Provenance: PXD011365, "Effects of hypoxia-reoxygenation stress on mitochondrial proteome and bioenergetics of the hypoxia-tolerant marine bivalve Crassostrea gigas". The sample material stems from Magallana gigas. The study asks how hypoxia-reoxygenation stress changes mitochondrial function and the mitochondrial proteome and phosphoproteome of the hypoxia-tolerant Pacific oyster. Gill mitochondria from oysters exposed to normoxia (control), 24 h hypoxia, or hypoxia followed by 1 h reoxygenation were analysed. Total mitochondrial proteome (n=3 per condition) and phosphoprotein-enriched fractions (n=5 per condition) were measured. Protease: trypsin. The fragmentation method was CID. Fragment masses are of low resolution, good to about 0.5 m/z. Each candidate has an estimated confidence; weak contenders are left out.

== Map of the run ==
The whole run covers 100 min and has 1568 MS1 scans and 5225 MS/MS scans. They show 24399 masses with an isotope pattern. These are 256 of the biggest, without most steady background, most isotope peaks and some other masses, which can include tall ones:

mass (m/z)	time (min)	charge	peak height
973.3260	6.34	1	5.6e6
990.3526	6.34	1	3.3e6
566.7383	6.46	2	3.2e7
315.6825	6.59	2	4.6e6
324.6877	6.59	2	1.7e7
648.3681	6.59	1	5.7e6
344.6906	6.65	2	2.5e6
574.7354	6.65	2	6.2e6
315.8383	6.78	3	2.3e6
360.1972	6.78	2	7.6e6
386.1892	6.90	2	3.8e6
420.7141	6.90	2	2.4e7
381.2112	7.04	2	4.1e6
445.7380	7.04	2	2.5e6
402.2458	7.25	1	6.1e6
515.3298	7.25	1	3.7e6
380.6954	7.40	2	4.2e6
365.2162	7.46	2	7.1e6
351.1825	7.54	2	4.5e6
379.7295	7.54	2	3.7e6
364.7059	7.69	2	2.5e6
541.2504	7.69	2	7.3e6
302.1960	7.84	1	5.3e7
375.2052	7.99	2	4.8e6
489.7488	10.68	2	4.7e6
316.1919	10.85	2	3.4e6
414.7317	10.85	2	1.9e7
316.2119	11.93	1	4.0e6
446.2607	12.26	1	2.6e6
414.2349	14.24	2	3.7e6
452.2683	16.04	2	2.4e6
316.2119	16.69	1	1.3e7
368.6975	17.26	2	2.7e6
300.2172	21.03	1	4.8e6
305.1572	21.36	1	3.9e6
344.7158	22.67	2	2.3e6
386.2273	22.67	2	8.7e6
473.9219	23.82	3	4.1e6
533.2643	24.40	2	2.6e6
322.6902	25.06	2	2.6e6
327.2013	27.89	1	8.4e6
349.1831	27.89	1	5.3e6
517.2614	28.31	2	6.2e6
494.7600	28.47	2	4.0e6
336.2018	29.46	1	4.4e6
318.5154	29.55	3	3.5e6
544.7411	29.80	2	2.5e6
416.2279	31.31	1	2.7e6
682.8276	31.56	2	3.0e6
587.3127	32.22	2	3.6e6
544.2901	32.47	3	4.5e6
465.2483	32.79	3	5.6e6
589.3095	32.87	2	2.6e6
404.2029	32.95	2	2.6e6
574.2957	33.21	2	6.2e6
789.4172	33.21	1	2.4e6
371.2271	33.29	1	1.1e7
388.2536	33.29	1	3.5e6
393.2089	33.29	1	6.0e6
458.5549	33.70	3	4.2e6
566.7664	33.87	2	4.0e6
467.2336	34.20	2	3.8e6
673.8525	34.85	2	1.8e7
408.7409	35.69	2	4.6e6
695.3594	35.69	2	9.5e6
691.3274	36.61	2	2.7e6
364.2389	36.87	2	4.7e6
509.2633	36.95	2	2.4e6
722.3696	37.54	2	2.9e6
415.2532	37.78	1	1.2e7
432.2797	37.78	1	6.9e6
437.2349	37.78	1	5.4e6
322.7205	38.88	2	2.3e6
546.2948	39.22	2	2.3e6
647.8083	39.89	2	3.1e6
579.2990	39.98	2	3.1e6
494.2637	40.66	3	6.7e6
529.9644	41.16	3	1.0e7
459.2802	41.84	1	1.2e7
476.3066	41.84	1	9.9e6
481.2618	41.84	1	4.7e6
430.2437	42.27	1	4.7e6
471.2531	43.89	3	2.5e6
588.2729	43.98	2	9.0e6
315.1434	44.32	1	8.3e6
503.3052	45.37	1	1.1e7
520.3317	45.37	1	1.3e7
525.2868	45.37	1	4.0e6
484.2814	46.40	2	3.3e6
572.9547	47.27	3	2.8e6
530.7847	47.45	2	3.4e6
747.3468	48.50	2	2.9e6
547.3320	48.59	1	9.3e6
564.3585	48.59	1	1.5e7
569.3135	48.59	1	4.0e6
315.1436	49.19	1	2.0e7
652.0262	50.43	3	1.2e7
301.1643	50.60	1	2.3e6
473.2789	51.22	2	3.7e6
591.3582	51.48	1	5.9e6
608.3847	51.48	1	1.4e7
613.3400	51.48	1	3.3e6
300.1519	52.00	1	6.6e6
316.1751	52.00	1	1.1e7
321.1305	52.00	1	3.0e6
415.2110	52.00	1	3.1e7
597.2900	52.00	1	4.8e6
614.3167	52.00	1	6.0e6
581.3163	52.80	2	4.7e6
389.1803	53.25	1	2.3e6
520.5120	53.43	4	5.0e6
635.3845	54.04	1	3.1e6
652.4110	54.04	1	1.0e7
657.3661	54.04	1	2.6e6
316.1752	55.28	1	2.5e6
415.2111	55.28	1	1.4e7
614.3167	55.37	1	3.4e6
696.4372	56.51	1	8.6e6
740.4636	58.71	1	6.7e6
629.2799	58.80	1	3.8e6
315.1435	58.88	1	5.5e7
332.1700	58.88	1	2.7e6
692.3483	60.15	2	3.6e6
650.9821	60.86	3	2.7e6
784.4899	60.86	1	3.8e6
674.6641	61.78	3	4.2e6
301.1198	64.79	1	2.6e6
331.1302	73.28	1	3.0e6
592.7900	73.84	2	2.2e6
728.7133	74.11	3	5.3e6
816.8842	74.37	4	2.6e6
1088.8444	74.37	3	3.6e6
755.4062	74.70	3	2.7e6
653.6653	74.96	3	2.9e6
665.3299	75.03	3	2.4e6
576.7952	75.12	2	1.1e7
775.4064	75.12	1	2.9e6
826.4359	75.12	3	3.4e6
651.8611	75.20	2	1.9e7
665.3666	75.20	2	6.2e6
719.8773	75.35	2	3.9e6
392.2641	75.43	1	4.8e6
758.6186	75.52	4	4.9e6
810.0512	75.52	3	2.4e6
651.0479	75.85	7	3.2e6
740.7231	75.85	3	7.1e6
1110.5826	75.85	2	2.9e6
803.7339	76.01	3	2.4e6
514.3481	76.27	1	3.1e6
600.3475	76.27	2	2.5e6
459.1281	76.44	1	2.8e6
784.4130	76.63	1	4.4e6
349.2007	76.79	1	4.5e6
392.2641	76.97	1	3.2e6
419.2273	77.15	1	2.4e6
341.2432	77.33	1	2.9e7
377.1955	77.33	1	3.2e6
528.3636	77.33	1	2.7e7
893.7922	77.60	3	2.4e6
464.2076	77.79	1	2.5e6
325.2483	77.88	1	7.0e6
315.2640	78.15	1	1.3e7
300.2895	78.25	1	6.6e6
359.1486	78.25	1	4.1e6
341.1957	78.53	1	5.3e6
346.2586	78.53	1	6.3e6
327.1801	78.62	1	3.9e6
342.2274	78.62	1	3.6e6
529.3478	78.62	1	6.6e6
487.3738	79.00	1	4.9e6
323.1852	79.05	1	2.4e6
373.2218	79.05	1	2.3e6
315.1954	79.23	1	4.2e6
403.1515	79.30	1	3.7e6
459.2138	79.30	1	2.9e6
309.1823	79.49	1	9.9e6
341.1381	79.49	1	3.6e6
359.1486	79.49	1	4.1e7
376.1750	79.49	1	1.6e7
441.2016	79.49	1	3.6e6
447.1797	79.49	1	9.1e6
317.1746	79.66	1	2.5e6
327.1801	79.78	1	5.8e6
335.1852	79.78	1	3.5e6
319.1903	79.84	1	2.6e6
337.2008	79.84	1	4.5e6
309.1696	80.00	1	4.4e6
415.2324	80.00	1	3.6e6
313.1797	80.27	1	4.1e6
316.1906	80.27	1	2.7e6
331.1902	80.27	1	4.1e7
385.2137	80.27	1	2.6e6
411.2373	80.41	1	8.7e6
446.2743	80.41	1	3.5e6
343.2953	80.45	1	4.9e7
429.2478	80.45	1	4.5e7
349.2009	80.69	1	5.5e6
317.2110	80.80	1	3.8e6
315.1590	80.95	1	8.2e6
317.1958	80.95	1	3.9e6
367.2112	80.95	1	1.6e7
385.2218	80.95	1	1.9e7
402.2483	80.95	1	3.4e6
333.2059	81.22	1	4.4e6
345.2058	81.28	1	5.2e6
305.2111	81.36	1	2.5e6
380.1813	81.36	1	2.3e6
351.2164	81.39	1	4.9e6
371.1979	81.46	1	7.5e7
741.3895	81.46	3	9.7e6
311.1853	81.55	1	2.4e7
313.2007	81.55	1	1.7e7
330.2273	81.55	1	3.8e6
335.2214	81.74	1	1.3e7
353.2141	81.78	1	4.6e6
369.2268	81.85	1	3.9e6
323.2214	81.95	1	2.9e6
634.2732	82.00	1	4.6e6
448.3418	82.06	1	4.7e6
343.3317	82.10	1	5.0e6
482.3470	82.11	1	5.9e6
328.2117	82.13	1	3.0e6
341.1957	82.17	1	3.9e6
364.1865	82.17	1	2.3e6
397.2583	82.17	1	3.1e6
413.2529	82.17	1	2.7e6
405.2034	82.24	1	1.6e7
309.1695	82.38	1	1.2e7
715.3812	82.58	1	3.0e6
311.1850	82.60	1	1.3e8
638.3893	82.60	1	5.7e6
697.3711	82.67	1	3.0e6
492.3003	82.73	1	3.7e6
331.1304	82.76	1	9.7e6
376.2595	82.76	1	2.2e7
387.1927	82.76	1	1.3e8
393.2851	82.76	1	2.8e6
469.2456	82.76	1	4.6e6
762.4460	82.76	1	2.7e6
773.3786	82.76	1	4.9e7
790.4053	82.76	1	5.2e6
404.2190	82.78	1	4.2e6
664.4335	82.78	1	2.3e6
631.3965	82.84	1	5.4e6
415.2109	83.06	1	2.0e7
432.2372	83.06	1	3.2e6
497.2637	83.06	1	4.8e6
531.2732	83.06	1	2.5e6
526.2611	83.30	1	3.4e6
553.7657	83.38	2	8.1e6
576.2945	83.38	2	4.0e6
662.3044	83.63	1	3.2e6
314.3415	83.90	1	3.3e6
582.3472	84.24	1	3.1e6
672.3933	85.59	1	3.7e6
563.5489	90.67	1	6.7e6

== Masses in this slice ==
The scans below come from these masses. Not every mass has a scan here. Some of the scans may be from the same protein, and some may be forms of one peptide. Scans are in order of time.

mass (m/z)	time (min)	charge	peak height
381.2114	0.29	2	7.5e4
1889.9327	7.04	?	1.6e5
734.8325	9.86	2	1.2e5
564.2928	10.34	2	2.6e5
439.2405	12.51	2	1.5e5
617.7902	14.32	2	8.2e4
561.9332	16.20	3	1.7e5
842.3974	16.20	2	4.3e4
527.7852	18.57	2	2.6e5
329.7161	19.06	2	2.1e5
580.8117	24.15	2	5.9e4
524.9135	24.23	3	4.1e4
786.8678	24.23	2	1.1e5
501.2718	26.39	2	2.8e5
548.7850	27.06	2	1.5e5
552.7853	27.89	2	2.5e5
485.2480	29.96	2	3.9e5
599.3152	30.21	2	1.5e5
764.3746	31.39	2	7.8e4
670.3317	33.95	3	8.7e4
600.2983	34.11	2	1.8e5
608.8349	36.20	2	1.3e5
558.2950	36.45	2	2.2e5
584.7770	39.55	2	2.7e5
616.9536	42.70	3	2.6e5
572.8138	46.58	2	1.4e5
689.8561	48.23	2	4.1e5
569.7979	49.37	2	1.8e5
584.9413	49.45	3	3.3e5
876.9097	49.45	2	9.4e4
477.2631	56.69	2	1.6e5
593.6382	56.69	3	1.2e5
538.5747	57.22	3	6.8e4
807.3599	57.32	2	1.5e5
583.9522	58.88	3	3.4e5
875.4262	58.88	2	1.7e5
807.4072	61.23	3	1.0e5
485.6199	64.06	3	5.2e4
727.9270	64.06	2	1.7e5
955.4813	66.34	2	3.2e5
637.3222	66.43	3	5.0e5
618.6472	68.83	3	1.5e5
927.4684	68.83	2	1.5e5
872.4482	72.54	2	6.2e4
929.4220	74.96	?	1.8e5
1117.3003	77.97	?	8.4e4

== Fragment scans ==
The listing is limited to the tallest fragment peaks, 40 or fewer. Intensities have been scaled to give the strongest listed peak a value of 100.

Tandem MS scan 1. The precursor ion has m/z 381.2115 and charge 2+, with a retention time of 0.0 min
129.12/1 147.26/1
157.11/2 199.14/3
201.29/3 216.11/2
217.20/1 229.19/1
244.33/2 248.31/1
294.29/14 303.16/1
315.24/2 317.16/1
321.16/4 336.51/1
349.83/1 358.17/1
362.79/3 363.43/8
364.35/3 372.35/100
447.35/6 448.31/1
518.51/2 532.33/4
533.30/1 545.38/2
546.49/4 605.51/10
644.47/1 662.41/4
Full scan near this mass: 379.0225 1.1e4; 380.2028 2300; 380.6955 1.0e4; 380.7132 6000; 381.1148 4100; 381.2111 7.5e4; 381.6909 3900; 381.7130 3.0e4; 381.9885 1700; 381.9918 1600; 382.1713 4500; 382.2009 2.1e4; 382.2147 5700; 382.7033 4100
Ion assignments:
  157.11 b2
  216.11 a3
  294.29 y6-H2O^2+
  372.35 prec-H2O^2+
  447.35 y4
  448.31 y4 13C
  605.51 y6
  662.41 y7
Best candidate: VGSAAQTK, probability 90%

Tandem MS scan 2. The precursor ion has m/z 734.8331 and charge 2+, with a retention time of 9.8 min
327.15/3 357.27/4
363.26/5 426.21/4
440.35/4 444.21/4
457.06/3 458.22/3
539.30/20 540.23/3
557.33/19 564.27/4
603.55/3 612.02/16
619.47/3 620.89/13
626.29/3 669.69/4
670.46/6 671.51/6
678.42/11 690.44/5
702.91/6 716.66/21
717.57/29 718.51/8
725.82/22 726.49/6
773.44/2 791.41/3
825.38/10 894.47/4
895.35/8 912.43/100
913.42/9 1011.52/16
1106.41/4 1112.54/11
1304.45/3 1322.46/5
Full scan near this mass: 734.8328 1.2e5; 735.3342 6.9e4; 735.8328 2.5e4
Ion assignments:
  357.27 b3
  363.26 y3
  440.35 b4-H2O
  458.22 b4
  539.30 b5-H2O
  557.33 b5
  564.27 y5
  612.02 y11-H2O^2+
  620.89 y11^2+
  626.29 b6-H2O
  678.42 y6 or y12^2+
  725.82 prec-H2O^2+
  773.44 b7-H2O
  791.41 b7
  825.38 y7
  894.47 y8-H2O
  895.35 y8-NH3
  912.43 y8
  913.42 y8 13C
  1011.52 y9
  1106.41 b10
  1112.54 y10
  1304.45 b12-H2O
  1322.46 b12
Best candidate: IDQTVSM(ox)NSNSEK, probability 99%

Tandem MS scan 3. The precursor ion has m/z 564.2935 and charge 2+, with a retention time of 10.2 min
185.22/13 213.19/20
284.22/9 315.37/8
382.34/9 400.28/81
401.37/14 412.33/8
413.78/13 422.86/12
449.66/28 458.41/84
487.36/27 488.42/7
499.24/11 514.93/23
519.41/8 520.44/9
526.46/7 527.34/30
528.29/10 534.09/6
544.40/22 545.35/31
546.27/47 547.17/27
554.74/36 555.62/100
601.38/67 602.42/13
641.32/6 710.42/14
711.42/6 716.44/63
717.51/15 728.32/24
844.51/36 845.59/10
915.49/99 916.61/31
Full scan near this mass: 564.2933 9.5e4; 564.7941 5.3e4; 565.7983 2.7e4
Ion assignments:
  185.22 a2
  213.19 b2
  284.22 b3
  382.34 y3-H2O
  400.28 y3
  401.37 y3 13C
  412.33 b4
  413.78 y8-H2O^2+
  422.86 y8^2+
  458.41 y9^2+
  487.36 y4
  488.42 y4 13C
  514.93 y10^2+
  526.46 y5-H2O
  527.34 b5
  528.29 b5 13C
  544.40 y5
  555.62 prec-H2O^2+
  601.38 y6
  602.42 y6 13C
  641.32 b7
  710.42 b8-H2O
  716.44 y7
  717.51 y7 13C
  728.32 b8
  844.51 y8
  845.59 y8 13C
  915.49 y9
  916.61 y9 13C
Best candidate: VLAQDGGSPQR, probability 99%

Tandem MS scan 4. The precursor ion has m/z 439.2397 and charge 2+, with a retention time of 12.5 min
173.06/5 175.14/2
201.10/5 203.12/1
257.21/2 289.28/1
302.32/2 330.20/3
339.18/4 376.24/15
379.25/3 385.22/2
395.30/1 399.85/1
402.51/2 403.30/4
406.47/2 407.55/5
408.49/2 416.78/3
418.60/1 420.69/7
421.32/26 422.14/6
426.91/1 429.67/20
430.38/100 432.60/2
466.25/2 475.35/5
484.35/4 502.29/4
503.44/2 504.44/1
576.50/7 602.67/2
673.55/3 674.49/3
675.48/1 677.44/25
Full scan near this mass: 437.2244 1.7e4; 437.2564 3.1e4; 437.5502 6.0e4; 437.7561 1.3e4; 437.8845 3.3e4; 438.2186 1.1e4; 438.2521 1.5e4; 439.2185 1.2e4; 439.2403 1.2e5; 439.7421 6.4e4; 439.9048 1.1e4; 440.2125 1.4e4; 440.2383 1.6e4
Ion assignments:
  173.06 a2
  175.14 y1
  201.10 b2
  302.32 b3
  376.24 y3
  403.30 b4
  430.38 prec-H2O^2+
  475.35 y4
  484.35 b5-H2O
  502.29 b5
  503.44 b5 13C
  576.50 y5
  677.44 y6
Best candidate: SLTTVSNR, probability 99%

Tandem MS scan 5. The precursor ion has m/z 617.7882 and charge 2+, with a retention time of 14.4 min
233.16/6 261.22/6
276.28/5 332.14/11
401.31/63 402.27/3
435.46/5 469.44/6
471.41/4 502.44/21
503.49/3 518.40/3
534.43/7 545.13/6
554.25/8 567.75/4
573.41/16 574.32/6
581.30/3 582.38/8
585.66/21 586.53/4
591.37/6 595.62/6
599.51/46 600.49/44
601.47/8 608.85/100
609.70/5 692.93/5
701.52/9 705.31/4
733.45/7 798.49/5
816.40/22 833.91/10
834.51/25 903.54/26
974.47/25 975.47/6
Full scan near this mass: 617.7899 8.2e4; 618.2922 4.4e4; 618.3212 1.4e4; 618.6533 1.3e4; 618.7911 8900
Ion assignments:
  233.16 a2
  261.22 b2
  332.14 b3
  401.31 y3
  402.27 y3 13C
  502.44 y4
  503.49 y4 13C
  534.43 b5
  573.41 y5
  574.32 y5 13C
  608.85 prec-H2O^2+
  701.52 y6
  733.45 b7
  798.49 y7-H2O
  816.40 y7
  834.51 b8
  903.54 y8
  974.47 y9
  975.47 y9 13C
Best candidate: M(ox)IASDQATPER, probability 99%

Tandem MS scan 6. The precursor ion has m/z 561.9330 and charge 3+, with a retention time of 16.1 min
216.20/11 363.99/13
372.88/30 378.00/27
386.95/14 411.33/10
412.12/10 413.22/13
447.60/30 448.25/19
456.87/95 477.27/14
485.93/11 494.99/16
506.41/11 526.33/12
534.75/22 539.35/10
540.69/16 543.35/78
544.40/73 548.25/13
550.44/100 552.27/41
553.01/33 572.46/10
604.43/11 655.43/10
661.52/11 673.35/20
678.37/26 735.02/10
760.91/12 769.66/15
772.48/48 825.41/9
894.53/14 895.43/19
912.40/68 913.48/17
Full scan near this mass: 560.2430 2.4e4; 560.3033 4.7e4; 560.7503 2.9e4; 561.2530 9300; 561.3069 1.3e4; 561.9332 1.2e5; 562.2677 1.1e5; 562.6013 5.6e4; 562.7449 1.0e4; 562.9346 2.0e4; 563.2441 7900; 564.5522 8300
Against scan 2, the neutral mass is about 215.13 Da heavier. Recurring here: scan 2's y7 and y8. Moved by the same mass: scan 2's b3 to 572.46 (b5 here), b4 to 673.35 (b6 here), b5 to 772.48 (b7 here).
Ion assignments:
  216.20 b2
  386.95 b7^2+
  413.22 y7^2+
  456.87 y8^2+
  477.27 y4
  494.99 b9-H2O^2+
  506.41 y9^2+
  572.46 b5
  604.43 b11^2+
  655.43 b6-H2O
  661.52 b12^2+
  673.35 b6
  678.37 y6
  735.02 y13^2+
  769.66 b14^2+
  772.48 b7
  825.41 y7
  912.40 y8
  913.48 y8 13C
Best candidate: SKIDQTVSM(ox)NSNSEK, probability 99%

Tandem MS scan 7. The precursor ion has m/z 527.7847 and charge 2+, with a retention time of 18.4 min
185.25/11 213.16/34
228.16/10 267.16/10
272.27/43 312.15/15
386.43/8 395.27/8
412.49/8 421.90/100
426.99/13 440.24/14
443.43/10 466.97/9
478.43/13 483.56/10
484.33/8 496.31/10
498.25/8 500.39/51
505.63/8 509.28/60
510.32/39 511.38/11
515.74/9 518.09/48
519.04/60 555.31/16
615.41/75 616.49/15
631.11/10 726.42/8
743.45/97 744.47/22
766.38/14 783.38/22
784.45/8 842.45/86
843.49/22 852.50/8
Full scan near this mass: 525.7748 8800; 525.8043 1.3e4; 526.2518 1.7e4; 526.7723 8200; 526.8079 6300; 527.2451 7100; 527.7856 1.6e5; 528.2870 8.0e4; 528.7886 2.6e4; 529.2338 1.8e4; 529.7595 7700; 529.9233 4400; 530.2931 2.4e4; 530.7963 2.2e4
Ion assignments:
  185.25 a2
  213.16 b2
  272.27 y2
  312.15 b3
  386.43 y3
  412.49 a4
  421.90 y8^2+
  440.24 b4
  443.43 y4
  478.43 y9^2+
  500.39 y5
  519.04 prec-H2O^2+
  555.31 b5
  615.41 y6
  616.49 y6 13C
  726.42 y7-NH3
  743.45 y7
  744.47 y7 13C
  766.38 b8-NH3
  783.38 b8
  784.45 b8 13C
  842.45 y8
  843.49 y8 13C
  852.50 a9
Best candidate: VLVQDGGNPR, probability 99%

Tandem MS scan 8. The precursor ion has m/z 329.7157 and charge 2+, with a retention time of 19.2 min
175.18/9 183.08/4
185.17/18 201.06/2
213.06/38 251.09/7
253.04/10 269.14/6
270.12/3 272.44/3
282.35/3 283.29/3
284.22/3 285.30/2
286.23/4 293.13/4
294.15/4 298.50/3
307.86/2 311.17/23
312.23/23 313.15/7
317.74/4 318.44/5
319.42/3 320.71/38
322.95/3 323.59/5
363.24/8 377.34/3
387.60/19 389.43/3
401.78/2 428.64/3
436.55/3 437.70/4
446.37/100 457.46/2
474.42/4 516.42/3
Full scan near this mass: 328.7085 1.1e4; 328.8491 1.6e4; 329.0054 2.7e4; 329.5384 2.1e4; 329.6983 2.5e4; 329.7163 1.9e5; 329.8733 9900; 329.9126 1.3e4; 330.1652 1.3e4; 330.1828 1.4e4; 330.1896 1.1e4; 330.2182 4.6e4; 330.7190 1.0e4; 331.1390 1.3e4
Ion assignments: none
Best candidate: no peptide assigned

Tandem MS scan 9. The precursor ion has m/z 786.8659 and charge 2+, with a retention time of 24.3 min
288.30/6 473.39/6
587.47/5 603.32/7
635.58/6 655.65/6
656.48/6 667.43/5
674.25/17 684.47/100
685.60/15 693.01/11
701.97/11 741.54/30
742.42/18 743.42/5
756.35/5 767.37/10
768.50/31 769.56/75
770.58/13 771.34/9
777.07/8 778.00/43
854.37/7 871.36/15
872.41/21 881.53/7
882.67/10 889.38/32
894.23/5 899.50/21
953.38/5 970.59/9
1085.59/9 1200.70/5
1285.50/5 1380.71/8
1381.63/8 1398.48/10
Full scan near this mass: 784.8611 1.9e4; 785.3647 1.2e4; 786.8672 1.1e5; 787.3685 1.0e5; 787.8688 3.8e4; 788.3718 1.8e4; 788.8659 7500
Ion assignments:
  288.30 y2
  473.39 y4
  587.47 y5
  603.32 b6
  667.43 y6-NH3
  674.25 b7
  684.47 y6
  685.60 y6 13C
  693.01 y13-H2O^2+
  701.97 y13^2+
  767.37 y7-H2O
  768.50 y7-NH3
  778.00 prec-H2O^2+
  871.36 b9-H2O
  872.41 b9-NH3
  881.53 y8-H2O
  889.38 b9
  899.50 y8
  953.38 y9-NH3
  970.59 y9
  1085.59 y10
  1200.70 y11
  1285.50 b13
  1380.71 b14-H2O
Best candidate: AVDSDDANTPNGQIR, probability 99%

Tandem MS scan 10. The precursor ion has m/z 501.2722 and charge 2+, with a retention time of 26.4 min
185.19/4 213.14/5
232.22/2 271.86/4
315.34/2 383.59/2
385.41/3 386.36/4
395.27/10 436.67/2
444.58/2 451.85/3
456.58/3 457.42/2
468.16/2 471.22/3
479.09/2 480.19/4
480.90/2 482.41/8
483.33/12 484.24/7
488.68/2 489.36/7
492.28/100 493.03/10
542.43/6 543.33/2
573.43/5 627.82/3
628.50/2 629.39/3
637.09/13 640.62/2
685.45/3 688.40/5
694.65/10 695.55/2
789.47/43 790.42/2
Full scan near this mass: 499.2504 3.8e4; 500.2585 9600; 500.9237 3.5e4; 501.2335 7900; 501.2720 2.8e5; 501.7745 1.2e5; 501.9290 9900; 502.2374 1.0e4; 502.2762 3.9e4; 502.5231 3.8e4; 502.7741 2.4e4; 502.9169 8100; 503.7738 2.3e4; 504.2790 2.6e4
Ion assignments:
  185.19 a2
  213.14 b2
  232.22 y2
  395.27 y7^2+
  451.85 y8^2+
  492.28 prec-H2O^2+
  573.43 y5
  629.39 a6
  688.40 y6
  789.47 y7
  790.42 y7 13C
Best candidate: VLTDNNIGR, probability 99%

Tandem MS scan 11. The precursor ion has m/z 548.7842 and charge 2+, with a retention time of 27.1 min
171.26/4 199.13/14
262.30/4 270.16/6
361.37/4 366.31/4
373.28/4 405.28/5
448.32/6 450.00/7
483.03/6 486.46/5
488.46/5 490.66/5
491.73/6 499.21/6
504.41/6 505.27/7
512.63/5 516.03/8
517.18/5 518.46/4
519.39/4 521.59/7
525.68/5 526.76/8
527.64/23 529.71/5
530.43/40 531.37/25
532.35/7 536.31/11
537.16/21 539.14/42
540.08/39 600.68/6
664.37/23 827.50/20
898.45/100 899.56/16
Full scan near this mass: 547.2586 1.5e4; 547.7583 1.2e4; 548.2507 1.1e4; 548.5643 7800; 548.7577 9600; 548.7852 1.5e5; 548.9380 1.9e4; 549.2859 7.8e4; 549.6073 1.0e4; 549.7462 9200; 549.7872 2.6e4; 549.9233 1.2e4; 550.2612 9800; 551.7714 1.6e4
Ion assignments:
  171.26 a2
  199.13 b2
  262.30 y2
  270.16 b3
  361.37 y3
  405.28 a4
  448.32 y4
  664.37 y6
  827.50 y7
  898.45 y8
  899.56 y8 13C
Best candidate: VVAYDTSVSR, probability 99%

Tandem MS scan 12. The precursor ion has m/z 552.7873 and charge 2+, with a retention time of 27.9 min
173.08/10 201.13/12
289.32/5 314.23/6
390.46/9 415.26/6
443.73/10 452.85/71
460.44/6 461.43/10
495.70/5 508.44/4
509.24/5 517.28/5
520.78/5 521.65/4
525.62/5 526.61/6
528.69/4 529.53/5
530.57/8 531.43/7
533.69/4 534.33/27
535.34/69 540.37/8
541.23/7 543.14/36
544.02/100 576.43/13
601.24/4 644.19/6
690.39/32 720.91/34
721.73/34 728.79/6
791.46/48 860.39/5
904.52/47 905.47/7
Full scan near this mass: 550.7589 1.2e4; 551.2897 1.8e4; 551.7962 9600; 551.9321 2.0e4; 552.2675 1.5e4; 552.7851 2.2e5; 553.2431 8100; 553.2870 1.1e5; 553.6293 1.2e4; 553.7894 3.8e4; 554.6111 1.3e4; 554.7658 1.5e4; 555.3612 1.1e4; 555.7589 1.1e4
Ion assignments:
  173.08 a2
  201.13 b2
  289.32 y2
  314.23 b3
  390.46 y3
  415.26 b4
  443.73 y8-H2O^2+
  452.85 y8^2+
  461.43 y4
  529.53 b5
  544.02 prec-H2O^2+
  576.43 y5
  690.39 y6
  791.46 y7
  904.52 y8
  905.47 y8 13C
Best candidate: SILTNDATNR, probability 99%

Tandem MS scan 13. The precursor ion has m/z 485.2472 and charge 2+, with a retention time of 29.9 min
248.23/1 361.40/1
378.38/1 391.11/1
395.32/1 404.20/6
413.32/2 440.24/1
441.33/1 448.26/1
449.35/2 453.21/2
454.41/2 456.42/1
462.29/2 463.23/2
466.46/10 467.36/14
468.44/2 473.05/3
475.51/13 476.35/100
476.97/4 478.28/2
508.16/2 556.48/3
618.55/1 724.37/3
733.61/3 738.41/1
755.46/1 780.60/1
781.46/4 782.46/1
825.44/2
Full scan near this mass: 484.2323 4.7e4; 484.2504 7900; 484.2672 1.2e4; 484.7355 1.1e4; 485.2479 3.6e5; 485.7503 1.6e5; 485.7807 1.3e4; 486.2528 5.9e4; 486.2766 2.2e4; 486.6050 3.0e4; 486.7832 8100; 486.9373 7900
Ion assignments:
  404.20 y7-H2O^2+
  413.32 y7^2+
  462.29 b5
  476.35 prec-H2O^2+
  724.37 y6
Best candidate: SGTSEFLTK, probability 99%

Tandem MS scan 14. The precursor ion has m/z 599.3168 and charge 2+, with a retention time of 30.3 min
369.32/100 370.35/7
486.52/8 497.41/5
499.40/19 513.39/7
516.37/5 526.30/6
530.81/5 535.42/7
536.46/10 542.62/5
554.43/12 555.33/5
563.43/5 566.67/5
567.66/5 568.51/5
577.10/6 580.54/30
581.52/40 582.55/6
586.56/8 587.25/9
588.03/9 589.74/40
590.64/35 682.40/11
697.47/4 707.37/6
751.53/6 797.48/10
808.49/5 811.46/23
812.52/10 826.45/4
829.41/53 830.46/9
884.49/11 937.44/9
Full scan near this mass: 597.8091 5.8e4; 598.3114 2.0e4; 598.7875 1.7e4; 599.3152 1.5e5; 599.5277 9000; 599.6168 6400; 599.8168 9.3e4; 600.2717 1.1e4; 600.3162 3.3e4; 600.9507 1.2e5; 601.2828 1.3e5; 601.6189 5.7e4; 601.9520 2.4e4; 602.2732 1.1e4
Ion assignments:
  369.32 y3
  370.35 y3 13C
  497.41 y4
  499.40 y9^2+
  516.37 b5
  554.43 y5
  555.33 y5 13C
  682.40 y6
  797.48 y7
  811.46 b8-H2O
  812.52 b8-H2O 13C
  829.41 b8
  830.46 b8 13C
  884.49 y8
Best candidate: ISLSDQGQPPR, probability 99%

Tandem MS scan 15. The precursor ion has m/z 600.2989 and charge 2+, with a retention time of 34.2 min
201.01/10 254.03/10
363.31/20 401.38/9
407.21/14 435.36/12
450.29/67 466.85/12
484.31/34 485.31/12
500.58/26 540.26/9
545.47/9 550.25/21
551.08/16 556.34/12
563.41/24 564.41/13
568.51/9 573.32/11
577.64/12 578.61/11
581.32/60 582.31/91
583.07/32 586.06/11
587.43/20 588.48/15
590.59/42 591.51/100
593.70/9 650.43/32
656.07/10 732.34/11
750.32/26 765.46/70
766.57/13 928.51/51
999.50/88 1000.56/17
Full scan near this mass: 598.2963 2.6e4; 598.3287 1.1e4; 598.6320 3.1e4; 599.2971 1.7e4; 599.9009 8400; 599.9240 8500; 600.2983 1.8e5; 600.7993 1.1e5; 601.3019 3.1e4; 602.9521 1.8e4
Ion assignments:
  363.31 y3
  407.21 a4
  435.36 b4
  450.29 y4
  500.58 y9^2+
  550.25 b5
  563.41 y5
  591.51 prec-H2O^2+
  650.43 y6
  732.34 b7-H2O
  750.32 b7
  765.46 y7
  766.57 y7 13C
  928.51 y8
  999.50 y9
  1000.56 y9 13C
Best candidate: VTAYDSLSTSR, probability 99%

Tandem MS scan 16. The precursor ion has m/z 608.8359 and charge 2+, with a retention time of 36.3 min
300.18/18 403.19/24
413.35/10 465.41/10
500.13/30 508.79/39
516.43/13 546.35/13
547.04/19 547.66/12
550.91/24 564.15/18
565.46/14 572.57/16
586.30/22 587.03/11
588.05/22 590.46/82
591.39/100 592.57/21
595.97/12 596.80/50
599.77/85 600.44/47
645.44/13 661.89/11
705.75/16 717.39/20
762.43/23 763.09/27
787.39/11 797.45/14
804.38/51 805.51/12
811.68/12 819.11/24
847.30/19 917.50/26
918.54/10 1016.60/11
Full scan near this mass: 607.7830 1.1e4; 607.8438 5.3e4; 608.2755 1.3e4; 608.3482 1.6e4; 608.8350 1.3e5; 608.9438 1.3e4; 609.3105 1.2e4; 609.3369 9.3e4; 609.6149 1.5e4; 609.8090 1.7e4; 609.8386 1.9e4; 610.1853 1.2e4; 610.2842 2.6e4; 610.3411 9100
Ion assignments:
  300.18 b3
  403.19 y3
  413.35 b4
  508.79 y9^2+
  565.46 y10^2+
  586.30 y5-NH3 or a6
  599.77 prec-H2O^2+
  717.39 y6
  787.39 y7-NH3
  797.45 b8-NH3
  804.38 y7
  805.51 y7 13C
  917.50 y8
  918.54 y8 13C
  1016.60 y9
Best candidate: SIVLSNSINNR, probability 99%

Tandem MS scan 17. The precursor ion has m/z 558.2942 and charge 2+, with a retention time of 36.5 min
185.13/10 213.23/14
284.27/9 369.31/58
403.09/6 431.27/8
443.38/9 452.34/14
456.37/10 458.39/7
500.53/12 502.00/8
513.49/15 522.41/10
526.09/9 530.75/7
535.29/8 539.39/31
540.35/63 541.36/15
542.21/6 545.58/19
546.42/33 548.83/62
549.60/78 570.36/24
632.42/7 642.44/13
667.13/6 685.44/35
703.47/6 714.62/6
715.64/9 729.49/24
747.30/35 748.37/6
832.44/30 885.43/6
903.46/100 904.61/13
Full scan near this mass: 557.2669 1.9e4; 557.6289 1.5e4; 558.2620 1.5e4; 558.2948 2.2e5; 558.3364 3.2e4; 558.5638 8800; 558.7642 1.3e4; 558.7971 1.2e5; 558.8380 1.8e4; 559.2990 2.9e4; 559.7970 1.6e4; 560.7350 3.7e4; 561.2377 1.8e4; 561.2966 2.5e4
Ion assignments:
  185.13 a2
  213.23 b2
  284.27 b3
  369.31 y3
  431.27 b4
  443.38 y9-H2O^2+
  452.34 y9^2+
  456.37 y4
  502.00 y10^2+
  513.49 y5
  546.42 b5
  549.60 prec-H2O^2+
  570.36 y6
  632.42 a7
  642.44 b7-H2O
  685.44 y7
  729.49 b8-H2O
  747.30 b8
  748.37 b8 13C
  832.44 y8
  885.43 y9-H2O
  903.46 y9
  904.61 y9 13C
Best candidate: IVAFDGGSPPR, probability 99%

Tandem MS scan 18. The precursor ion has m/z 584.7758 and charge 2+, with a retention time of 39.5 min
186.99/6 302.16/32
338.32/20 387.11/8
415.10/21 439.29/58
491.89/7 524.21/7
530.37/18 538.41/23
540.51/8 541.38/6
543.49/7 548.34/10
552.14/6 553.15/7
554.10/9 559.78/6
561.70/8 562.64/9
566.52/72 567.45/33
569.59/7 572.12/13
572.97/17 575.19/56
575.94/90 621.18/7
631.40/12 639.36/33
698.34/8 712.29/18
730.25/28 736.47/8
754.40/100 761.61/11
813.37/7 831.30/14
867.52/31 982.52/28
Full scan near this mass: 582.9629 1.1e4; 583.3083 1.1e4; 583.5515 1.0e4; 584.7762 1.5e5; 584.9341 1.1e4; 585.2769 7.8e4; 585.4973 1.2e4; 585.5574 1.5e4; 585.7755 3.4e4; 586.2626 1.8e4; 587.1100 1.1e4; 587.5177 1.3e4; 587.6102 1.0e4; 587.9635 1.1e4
Ion assignments:
  186.99 b2
  302.16 b3
  338.32 y2
  387.11 a4
  415.10 b4
  439.29 y3
  491.89 y8^2+
  530.37 b5
  538.41 y4
  575.94 prec-H2O^2+
  631.40 b6
  639.36 y5
  712.29 b7-H2O
  730.25 b7
  736.47 y6-H2O
  754.40 y6
  813.37 b8-H2O
  831.30 b8
  867.52 y7
  982.52 y8
Best candidate: DADLDTVTYR, probability 99%

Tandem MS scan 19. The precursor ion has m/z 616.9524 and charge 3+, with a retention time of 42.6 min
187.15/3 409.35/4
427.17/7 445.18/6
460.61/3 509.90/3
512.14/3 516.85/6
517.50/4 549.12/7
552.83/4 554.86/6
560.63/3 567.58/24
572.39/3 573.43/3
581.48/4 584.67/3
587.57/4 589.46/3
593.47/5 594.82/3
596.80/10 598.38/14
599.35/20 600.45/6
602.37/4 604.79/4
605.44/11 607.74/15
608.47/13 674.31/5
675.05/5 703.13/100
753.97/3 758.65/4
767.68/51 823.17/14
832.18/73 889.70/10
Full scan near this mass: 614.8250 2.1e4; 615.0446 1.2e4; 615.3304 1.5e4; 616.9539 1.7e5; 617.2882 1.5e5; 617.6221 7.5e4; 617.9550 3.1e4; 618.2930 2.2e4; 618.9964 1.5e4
Ion assignments:
  187.15 b2
  409.35 b8^2+
  427.17 b4-H2O
  445.18 b4
  516.85 y9^2+
  567.58 y10^2+
  599.35 b6-H2O
  600.45 b6-H2O 13C
  607.74 y11-H2O^2+
  674.31 y12^2+
  703.13 y13^2+
  767.68 y14^2+
  823.17 y15-H2O^2+
  832.18 y15^2+
  889.70 y16^2+
Best candidate: ADEEGDVTLEDDIGKSR, probability 99%

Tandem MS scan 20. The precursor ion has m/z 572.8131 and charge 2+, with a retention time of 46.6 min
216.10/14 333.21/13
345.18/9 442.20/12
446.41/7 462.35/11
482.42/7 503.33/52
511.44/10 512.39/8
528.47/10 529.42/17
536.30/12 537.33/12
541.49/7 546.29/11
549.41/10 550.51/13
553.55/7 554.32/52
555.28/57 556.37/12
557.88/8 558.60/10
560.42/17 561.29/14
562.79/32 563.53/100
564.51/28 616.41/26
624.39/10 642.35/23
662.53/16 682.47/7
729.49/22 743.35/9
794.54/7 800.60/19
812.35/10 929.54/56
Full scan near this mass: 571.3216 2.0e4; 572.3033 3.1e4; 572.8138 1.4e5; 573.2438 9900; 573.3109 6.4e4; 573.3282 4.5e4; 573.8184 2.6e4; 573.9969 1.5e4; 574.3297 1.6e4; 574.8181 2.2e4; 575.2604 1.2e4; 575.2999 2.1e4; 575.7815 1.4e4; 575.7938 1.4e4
Ion assignments:
  216.10 b2
  333.21 y3
  345.18 b3
  446.41 y4
  503.33 y5
  529.42 y10^2+ or b5
  563.53 prec-H2O^2+
  616.41 y6
  624.39 b6-H2O
  642.35 b6
  682.47 b7-NH3
  729.49 y7
  794.54 b8-H2O
  800.60 y8
  812.35 b8
  929.54 y9
Best candidate: SQEALLGLGEK, probability 99%

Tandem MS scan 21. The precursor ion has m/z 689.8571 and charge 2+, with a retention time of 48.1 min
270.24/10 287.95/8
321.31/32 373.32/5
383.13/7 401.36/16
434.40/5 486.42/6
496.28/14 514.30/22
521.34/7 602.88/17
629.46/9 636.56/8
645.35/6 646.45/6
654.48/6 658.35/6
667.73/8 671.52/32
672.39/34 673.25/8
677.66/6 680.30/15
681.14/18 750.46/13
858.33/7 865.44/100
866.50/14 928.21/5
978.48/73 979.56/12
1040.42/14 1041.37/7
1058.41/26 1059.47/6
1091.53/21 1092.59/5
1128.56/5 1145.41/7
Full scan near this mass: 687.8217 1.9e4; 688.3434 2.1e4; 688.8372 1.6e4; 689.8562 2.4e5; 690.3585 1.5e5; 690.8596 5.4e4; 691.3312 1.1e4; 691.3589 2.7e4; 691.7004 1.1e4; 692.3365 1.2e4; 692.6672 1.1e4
Ion assignments:
  270.24 b3-H2O
  321.31 y3
  373.32 a4
  383.13 b4-H2O
  401.36 b4
  434.40 y4
  486.42 a5
  496.28 b5-H2O
  514.30 b5
  521.34 y5
  602.88 y11^2+
  629.46 b6
  636.56 y6
  681.14 prec-H2O^2+
  750.46 y7
  858.33 b8
  865.44 y8
  866.50 y8 13C
  978.48 y9
  979.56 y9 13C
  1040.42 b10-H2O
  1058.41 b10
  1059.47 b10 13C
  1091.53 y10
  1092.59 y10 13C
  1128.56 b11-NH3
  1145.41 b11
Best candidate: SSLLLDNDSISSK, probability 99%

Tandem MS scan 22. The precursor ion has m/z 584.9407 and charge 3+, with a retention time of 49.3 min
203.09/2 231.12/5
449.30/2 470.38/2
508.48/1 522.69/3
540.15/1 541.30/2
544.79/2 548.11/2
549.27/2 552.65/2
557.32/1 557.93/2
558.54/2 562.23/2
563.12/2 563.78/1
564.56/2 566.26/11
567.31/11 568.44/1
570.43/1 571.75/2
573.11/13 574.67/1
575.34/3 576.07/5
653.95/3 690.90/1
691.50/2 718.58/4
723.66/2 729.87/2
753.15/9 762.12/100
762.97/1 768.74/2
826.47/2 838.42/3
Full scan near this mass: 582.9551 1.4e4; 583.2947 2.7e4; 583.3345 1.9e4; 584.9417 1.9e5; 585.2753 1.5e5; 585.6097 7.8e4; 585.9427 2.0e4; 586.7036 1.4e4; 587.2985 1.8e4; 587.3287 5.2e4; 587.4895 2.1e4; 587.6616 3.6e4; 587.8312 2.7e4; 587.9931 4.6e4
Ion assignments:
  203.09 a2
  231.12 b2
  566.26 b10-H2O^2+ or a5
  575.34 b10^2+
  653.95 y12^2+
  691.50 y7
  718.58 y13^2+
  753.15 y14-H2O^2+
  762.12 y14^2+
  826.47 y15^2+
  838.42 y8
Best candidate: TESEM(ox)AHLFSLSDAAK, probability 99%

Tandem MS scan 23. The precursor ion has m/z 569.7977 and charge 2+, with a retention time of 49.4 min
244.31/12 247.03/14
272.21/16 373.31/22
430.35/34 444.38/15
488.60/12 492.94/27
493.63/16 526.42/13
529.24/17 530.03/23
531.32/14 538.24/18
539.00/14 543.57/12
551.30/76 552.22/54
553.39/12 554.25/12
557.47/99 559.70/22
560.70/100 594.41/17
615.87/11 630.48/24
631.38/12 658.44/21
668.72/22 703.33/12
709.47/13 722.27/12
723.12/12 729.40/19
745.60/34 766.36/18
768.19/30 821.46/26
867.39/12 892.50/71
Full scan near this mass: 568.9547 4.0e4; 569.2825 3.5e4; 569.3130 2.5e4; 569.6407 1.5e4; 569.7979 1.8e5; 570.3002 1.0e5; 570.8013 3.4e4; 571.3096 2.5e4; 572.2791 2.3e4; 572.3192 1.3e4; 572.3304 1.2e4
Ion assignments:
  272.21 y2
  373.31 y3
  430.35 y4
  560.70 prec-H2O^2+
  658.44 y6
  709.47 b6
  766.36 b7
  821.46 y7
  867.39 b8
  892.50 y8
Best candidate: VFAYDLGTPR, probability 99%

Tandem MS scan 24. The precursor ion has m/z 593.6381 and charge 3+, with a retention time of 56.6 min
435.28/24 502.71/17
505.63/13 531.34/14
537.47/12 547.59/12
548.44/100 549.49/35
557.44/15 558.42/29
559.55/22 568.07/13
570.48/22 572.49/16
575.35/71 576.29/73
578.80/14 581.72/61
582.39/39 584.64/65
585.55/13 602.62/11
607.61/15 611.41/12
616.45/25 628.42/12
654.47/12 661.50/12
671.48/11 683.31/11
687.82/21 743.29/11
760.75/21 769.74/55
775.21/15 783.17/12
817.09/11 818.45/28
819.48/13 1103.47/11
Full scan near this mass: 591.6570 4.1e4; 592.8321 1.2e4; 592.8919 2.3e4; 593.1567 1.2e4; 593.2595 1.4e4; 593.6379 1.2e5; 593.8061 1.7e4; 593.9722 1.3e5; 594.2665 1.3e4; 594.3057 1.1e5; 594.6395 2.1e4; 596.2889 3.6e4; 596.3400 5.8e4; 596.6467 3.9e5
Ion assignments:
  435.28 y3
  531.34 y4-NH3
  548.44 y4
  549.49 y4 13C
  607.61 b10-H2O^2+
  616.45 b10^2+
  661.50 y5
  687.82 y11^2+
  769.74 y12^2+
Best candidate: LKYPEEDENILM(ox)LR, probability 99%

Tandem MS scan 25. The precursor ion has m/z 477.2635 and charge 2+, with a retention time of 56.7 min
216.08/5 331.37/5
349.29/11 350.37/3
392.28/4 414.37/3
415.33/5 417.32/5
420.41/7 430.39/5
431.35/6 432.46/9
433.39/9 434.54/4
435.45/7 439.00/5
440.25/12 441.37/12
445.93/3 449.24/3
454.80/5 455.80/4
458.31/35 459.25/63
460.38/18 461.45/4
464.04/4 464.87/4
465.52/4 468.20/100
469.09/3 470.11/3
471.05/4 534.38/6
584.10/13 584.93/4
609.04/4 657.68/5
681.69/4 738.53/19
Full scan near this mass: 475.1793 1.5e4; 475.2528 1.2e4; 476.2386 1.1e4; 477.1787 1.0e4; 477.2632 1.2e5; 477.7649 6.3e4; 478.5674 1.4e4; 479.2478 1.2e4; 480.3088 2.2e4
Ion assignments:
  216.08 b2
  417.32 y3-H2O
  435.45 y3
  468.20 prec-H2O^2+
  534.38 y4
  738.53 y6
Best candidate: NTGFVFLR, probability 95%

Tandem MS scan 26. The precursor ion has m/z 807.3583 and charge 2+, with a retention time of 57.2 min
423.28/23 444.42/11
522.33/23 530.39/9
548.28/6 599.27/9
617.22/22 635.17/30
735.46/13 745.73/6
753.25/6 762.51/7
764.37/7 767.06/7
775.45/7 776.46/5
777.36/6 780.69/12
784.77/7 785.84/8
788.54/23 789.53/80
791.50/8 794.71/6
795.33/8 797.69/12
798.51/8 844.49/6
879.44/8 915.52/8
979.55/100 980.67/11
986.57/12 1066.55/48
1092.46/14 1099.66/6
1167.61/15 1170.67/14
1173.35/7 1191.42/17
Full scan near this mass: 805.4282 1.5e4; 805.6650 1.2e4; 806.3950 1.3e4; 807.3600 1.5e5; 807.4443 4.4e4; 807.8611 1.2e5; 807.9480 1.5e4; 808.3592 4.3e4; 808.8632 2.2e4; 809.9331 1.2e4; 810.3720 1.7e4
Ion assignments:
  423.28 y3
  522.33 y4
  548.28 b5
  617.22 b6-H2O
  635.17 b6
  735.46 y6
  879.44 b8
  979.55 y8
  980.67 y8 13C
  1066.55 y9
  1092.46 b10
  1167.61 y10
  1191.42 b11
Best candidate: DDDTTSPFNVVTM(ox)R, probability 90%

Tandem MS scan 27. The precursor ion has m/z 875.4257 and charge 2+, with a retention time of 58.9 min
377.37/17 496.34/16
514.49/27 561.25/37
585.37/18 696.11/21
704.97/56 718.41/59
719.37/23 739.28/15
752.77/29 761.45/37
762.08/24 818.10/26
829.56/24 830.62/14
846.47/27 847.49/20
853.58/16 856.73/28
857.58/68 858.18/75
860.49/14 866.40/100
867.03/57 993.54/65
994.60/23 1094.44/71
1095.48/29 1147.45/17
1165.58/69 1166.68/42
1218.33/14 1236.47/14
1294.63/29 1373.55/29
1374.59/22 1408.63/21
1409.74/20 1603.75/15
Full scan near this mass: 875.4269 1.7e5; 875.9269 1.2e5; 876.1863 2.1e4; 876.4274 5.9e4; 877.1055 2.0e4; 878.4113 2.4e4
Ion assignments:
  377.37 y3
  496.34 y4-H2O
  514.49 y4
  585.37 b5
  696.11 y12-H2O^2+
  704.97 y12^2+
  718.41 y6
  719.37 y6 13C
  761.45 y13^2+
  818.10 y14^2+
  846.47 y7
  866.40 prec-H2O^2+
  993.54 y8
  994.60 y8 13C
  1094.44 y9
  1095.48 y9 13C
  1165.58 y10
  1166.68 y10 13C
  1294.63 y11
  1373.55 b12
  1374.59 b12 13C
  1408.63 y12
  1409.74 y12 13C
  1603.75 b14
Best candidate: DIINEATFQGFHTEK, probability 99%

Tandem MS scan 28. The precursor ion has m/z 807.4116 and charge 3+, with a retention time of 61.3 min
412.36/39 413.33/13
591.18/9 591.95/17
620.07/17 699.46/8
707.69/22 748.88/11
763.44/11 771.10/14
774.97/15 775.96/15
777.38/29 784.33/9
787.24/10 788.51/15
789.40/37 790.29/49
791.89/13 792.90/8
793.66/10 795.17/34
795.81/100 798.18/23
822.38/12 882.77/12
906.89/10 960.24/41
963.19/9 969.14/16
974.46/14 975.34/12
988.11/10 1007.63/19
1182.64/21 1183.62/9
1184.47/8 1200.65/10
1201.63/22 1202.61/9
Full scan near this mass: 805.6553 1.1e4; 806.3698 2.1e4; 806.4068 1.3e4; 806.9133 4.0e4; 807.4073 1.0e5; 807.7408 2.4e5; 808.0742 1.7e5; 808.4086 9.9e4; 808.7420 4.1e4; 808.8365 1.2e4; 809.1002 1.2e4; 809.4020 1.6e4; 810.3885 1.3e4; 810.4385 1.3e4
Ion assignments:
  591.18 y5
  591.95 y10^2+
  620.07 b11^2+
  699.46 y12^2+
  748.88 y13^2+
  777.38 b7
  822.38 y14^2+
  960.24 y17-H2O^2+
  963.19 b17-H2O^2+
  969.14 y17^2+
  1182.64 y10
  1183.62 y10 13C
Best candidate: QINQPPVFVNTPYETTIESSR, probability 90%

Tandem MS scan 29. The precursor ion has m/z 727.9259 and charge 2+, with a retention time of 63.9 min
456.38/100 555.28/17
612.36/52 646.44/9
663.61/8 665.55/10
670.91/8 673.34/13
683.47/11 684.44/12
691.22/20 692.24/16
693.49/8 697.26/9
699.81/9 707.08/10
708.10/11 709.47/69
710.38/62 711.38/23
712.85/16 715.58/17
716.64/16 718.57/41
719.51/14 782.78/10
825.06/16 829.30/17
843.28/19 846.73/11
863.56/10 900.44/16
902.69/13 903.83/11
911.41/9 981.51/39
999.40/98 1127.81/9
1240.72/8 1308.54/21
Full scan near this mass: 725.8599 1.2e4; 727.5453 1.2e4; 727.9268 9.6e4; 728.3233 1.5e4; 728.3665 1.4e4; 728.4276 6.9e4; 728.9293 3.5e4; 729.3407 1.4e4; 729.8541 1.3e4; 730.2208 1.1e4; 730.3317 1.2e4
Ion assignments:
  456.38 y4 or y9^2+
  555.28 y5
  612.36 y6
  673.34 b6
  693.49 y7-H2O
  718.57 prec-H2O^2+
  843.28 b8
  900.44 b9
  911.41 y9
  981.51 b10-H2O
  999.40 b10
  1240.72 y12
  1308.54 b13
Best candidate: TILDTEAVGVPLVK, probability 99%

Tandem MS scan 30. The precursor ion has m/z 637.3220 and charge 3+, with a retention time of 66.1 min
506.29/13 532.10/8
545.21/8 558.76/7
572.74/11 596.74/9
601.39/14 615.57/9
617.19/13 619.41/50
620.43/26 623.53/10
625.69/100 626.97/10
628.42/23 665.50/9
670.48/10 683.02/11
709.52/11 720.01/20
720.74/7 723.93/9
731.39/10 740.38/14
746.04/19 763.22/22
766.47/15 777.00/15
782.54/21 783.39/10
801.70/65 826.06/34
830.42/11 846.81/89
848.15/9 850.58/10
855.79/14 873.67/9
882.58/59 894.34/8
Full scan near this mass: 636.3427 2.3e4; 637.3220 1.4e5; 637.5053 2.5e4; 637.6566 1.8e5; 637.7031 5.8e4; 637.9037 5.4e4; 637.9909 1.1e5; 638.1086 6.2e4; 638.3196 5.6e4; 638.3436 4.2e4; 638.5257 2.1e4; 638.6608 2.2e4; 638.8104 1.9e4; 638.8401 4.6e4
Ion assignments:
  545.21 b5
  572.74 b10^2+
  623.53 b11^2+
  665.50 y5
  731.39 b6
  766.47 y6
  826.06 b14^2+
  830.42 b7
  882.58 b15^2+
  894.34 y7
Best candidate: TVTNEWVDAQTEYLIK, probability 90%

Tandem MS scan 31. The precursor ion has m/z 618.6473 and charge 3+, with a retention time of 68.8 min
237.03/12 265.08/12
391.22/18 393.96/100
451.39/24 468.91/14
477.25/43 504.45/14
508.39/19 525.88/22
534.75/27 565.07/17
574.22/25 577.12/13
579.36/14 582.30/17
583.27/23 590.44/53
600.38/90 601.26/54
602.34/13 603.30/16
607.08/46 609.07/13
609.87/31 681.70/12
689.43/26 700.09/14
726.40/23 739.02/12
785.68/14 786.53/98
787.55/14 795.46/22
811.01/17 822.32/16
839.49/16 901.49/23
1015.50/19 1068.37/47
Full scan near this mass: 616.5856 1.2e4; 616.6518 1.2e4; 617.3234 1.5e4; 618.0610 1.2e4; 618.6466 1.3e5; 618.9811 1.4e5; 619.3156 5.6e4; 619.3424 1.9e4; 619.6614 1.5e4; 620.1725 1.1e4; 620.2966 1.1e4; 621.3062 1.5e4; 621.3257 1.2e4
Ion assignments:
  265.08 b2
  393.96 y7^2+
  451.39 y8^2+
  477.25 y4
  508.39 y9^2+
  525.88 b9-H2O^2+
  534.75 b9^2+
  565.07 y10^2+
  579.36 b5
  583.27 b10^2+
  590.44 y5
  689.43 y6
  726.40 b6
  739.02 y13^2+
  786.53 y7
  787.55 y7 13C
  795.46 y14^2+
  811.01 b14^2+
  839.49 b7
  901.49 y8
  1015.50 y9
Best candidate: TYLNSFLNDPVINESK, probability 99%

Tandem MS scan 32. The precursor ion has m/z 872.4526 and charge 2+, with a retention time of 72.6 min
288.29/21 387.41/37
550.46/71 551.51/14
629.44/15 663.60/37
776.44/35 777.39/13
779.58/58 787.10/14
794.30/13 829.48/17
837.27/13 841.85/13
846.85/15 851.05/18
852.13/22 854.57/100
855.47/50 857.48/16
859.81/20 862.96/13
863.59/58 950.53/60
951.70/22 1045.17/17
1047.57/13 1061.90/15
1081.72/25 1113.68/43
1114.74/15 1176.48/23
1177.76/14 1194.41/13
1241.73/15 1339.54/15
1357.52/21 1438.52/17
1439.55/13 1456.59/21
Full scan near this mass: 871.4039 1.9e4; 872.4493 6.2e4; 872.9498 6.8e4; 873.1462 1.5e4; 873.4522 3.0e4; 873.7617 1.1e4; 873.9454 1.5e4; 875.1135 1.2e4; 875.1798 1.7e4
Ion assignments:
  288.29 y2
  387.41 y3
  550.46 y4
  551.51 y4 13C
  663.60 y5
  776.44 y6
  779.58 y13^2+
  794.30 b7
  950.53 y8
  951.70 y8 13C
  1081.72 b10
  1113.68 y9
  1114.74 y9 13C
  1176.48 b11-H2O
  1194.41 b11
  1241.73 y10
  1339.54 b12-H2O or y11-NH3
  1357.52 b12
  1456.59 b13
Best candidate: SVSNDQYSSLLYVLR, probability 99%

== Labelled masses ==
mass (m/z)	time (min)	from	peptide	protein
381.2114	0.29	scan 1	VGSAAQTK	ATP synthase subunit alpha (K1R6Z7)
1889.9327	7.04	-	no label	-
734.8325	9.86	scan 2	IDQTVSM(ox)NSNSEK	EGF-like domain-containing protein (A0A8W8MS51)
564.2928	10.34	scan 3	VLAQDGGSPQR	Protocadherin Fat 4 (K1PTY5)
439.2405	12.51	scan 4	SLTTVSNR	Protocadherin Fat 4 (K1PTY5)
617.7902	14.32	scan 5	M(ox)IASDQATPER	a variant or close relative of Protocadherin Fat 4 (K1PTY5)
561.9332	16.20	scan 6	SKIDQTVSM(ox)NSNSEK	EGF-like domain-containing protein (A0A8W8MS51)
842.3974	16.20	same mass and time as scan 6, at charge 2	SKIDQTVSM(ox)NSNSEK	EGF-like domain-containing protein (A0A8W8MS51)
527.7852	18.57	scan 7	VLVQDGGNPR	Protocadherin Fat 4 (K1PTY5)
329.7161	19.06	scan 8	no label	-
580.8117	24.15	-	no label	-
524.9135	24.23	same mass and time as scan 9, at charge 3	AVDSDDANTPNGQIR	Protocadherin Fat 4 (K1PTY5)
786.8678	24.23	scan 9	AVDSDDANTPNGQIR	Protocadherin Fat 4 (K1PTY5)
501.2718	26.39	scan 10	VLTDNNIGR	Protocadherin Fat 4 (K1PTY5)
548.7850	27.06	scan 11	VVAYDTSVSR	Protocadherin Fat 4 (K1PTY5)
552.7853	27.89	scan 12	SILTNDATNR	Protocadherin Fat 4 (K1PTY5)
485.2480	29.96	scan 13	SGTSEFLTK	Histidine kinase/HSP90-like ATPase domain-containing protein (A0A8W8LXQ1)
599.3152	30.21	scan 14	ISLSDQGQPPR	Protocadherin Fat 4 (K1PTY5)
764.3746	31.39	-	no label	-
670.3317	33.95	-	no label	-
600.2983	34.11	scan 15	VTAYDSLSTSR	Protocadherin Fat 4 (K1PTY5)
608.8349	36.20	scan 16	SIVLSNSINNR	Protocadherin Fat 4 (K1PTY5)
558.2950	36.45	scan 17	IVAFDGGSPPR	Protocadherin Fat 4 (K1PTY5)
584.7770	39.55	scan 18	DADLDTVTYR	a variant or close relative of Protocadherin Fat 4 (K1PTY5)
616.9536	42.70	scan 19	ADEEGDVTLEDDIGKSR	Histidine kinase/HSP90-like ATPase domain-containing protein (A0A8W8LXQ1)
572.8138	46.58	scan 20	SQEALLGLGEK	Dynein heavy chain, cytoplasmic (K1QHK9)
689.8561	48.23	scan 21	SSLLLDNDSISSK	EGF-like domain-containing protein (A0A8W8MS51)
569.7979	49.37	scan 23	VFAYDLGTPR	Protocadherin Fat 4 (K1PTY5)
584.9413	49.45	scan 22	TESEM(ox)AHLFSLSDAAK	Mitochondrial import receptor subunit TOM70 (A0A8W8KPE4)
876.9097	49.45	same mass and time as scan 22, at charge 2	TESEM(ox)AHLFSLSDAAK	Mitochondrial import receptor subunit TOM70 (A0A8W8KPE4)
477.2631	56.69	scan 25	NTGFVFLR	Protocadherin Fat 4 (K1PTY5)
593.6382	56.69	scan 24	LKYPEEDENILM(ox)LR	Dynein axonemal heavy chain 12 (A0A8W8L293)
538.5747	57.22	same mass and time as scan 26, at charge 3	DDDTTSPFNVVTM(ox)R	Protocadherin Fat 4 (K1PTY5)
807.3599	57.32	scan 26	DDDTTSPFNVVTM(ox)R	Protocadherin Fat 4 (K1PTY5)
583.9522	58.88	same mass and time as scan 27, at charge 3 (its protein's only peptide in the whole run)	DIINEATFQGFHTEK	Cytochrome c oxidase subunit 3 (A0A8W9BFU3) (rests on one peptide)
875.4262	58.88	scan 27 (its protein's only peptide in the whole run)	DIINEATFQGFHTEK	Cytochrome c oxidase subunit 3 (A0A8W9BFU3) (rests on one peptide)
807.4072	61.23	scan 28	QINQPPVFVNTPYETTIESSR	Protocadherin Fat 4 (K1PTY5)
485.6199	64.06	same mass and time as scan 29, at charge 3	TILDTEAVGVPLVK	Protocadherin Fat 4 (K1PTY5)
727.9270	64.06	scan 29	TILDTEAVGVPLVK	Protocadherin Fat 4 (K1PTY5)
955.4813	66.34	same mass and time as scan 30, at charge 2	TVTNEWVDAQTEYLIK	Cytochrome c oxidase subunit 4 (A0A8W8JWL7)
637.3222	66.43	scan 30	TVTNEWVDAQTEYLIK	Cytochrome c oxidase subunit 4 (A0A8W8JWL7)
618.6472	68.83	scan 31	TYLNSFLNDPVINESK	Mitochondrial import receptor subunit TOM70 (A0A8W8KPE4)
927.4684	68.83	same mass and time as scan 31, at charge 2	TYLNSFLNDPVINESK	Mitochondrial import receptor subunit TOM70 (A0A8W8KPE4)
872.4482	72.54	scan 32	SVSNDQYSSLLYVLR	Protocadherin Fat 4 (K1PTY5)
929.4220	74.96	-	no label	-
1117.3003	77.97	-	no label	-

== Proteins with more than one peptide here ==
- Scans 2, 6 and 21: 3 peptides of EGF-like domain-containing protein (A0A8W8MS51, Magallana gigas). These scans cover residues 1094-1108 and 1398-1410 of its 1472 residues.
- Scans 3, 4, 5, 7, 9, 10, 11, 12, 14, 15, 16, 17, 18, 23, 25, 26, 28, 29 and 32: 19 peptides of Protocadherin Fat 4 (CGI_10015666, K1PTY5, Magallana gigas) or of its close relatives.
- Scans 13 and 19: 2 peptides of Histidine kinase/HSP90-like ATPase domain-containing protein (A0A8W8LXQ1, Magallana gigas). These scans cover residues 23-39 and 169-177 of its 797 residues.
- Scans 22 and 31: 2 peptides of Mitochondrial import receptor subunit TOM70 (A0A8W8KPE4, Magallana gigas). These scans cover residues 236-251 and 551-566 of its 587 residues.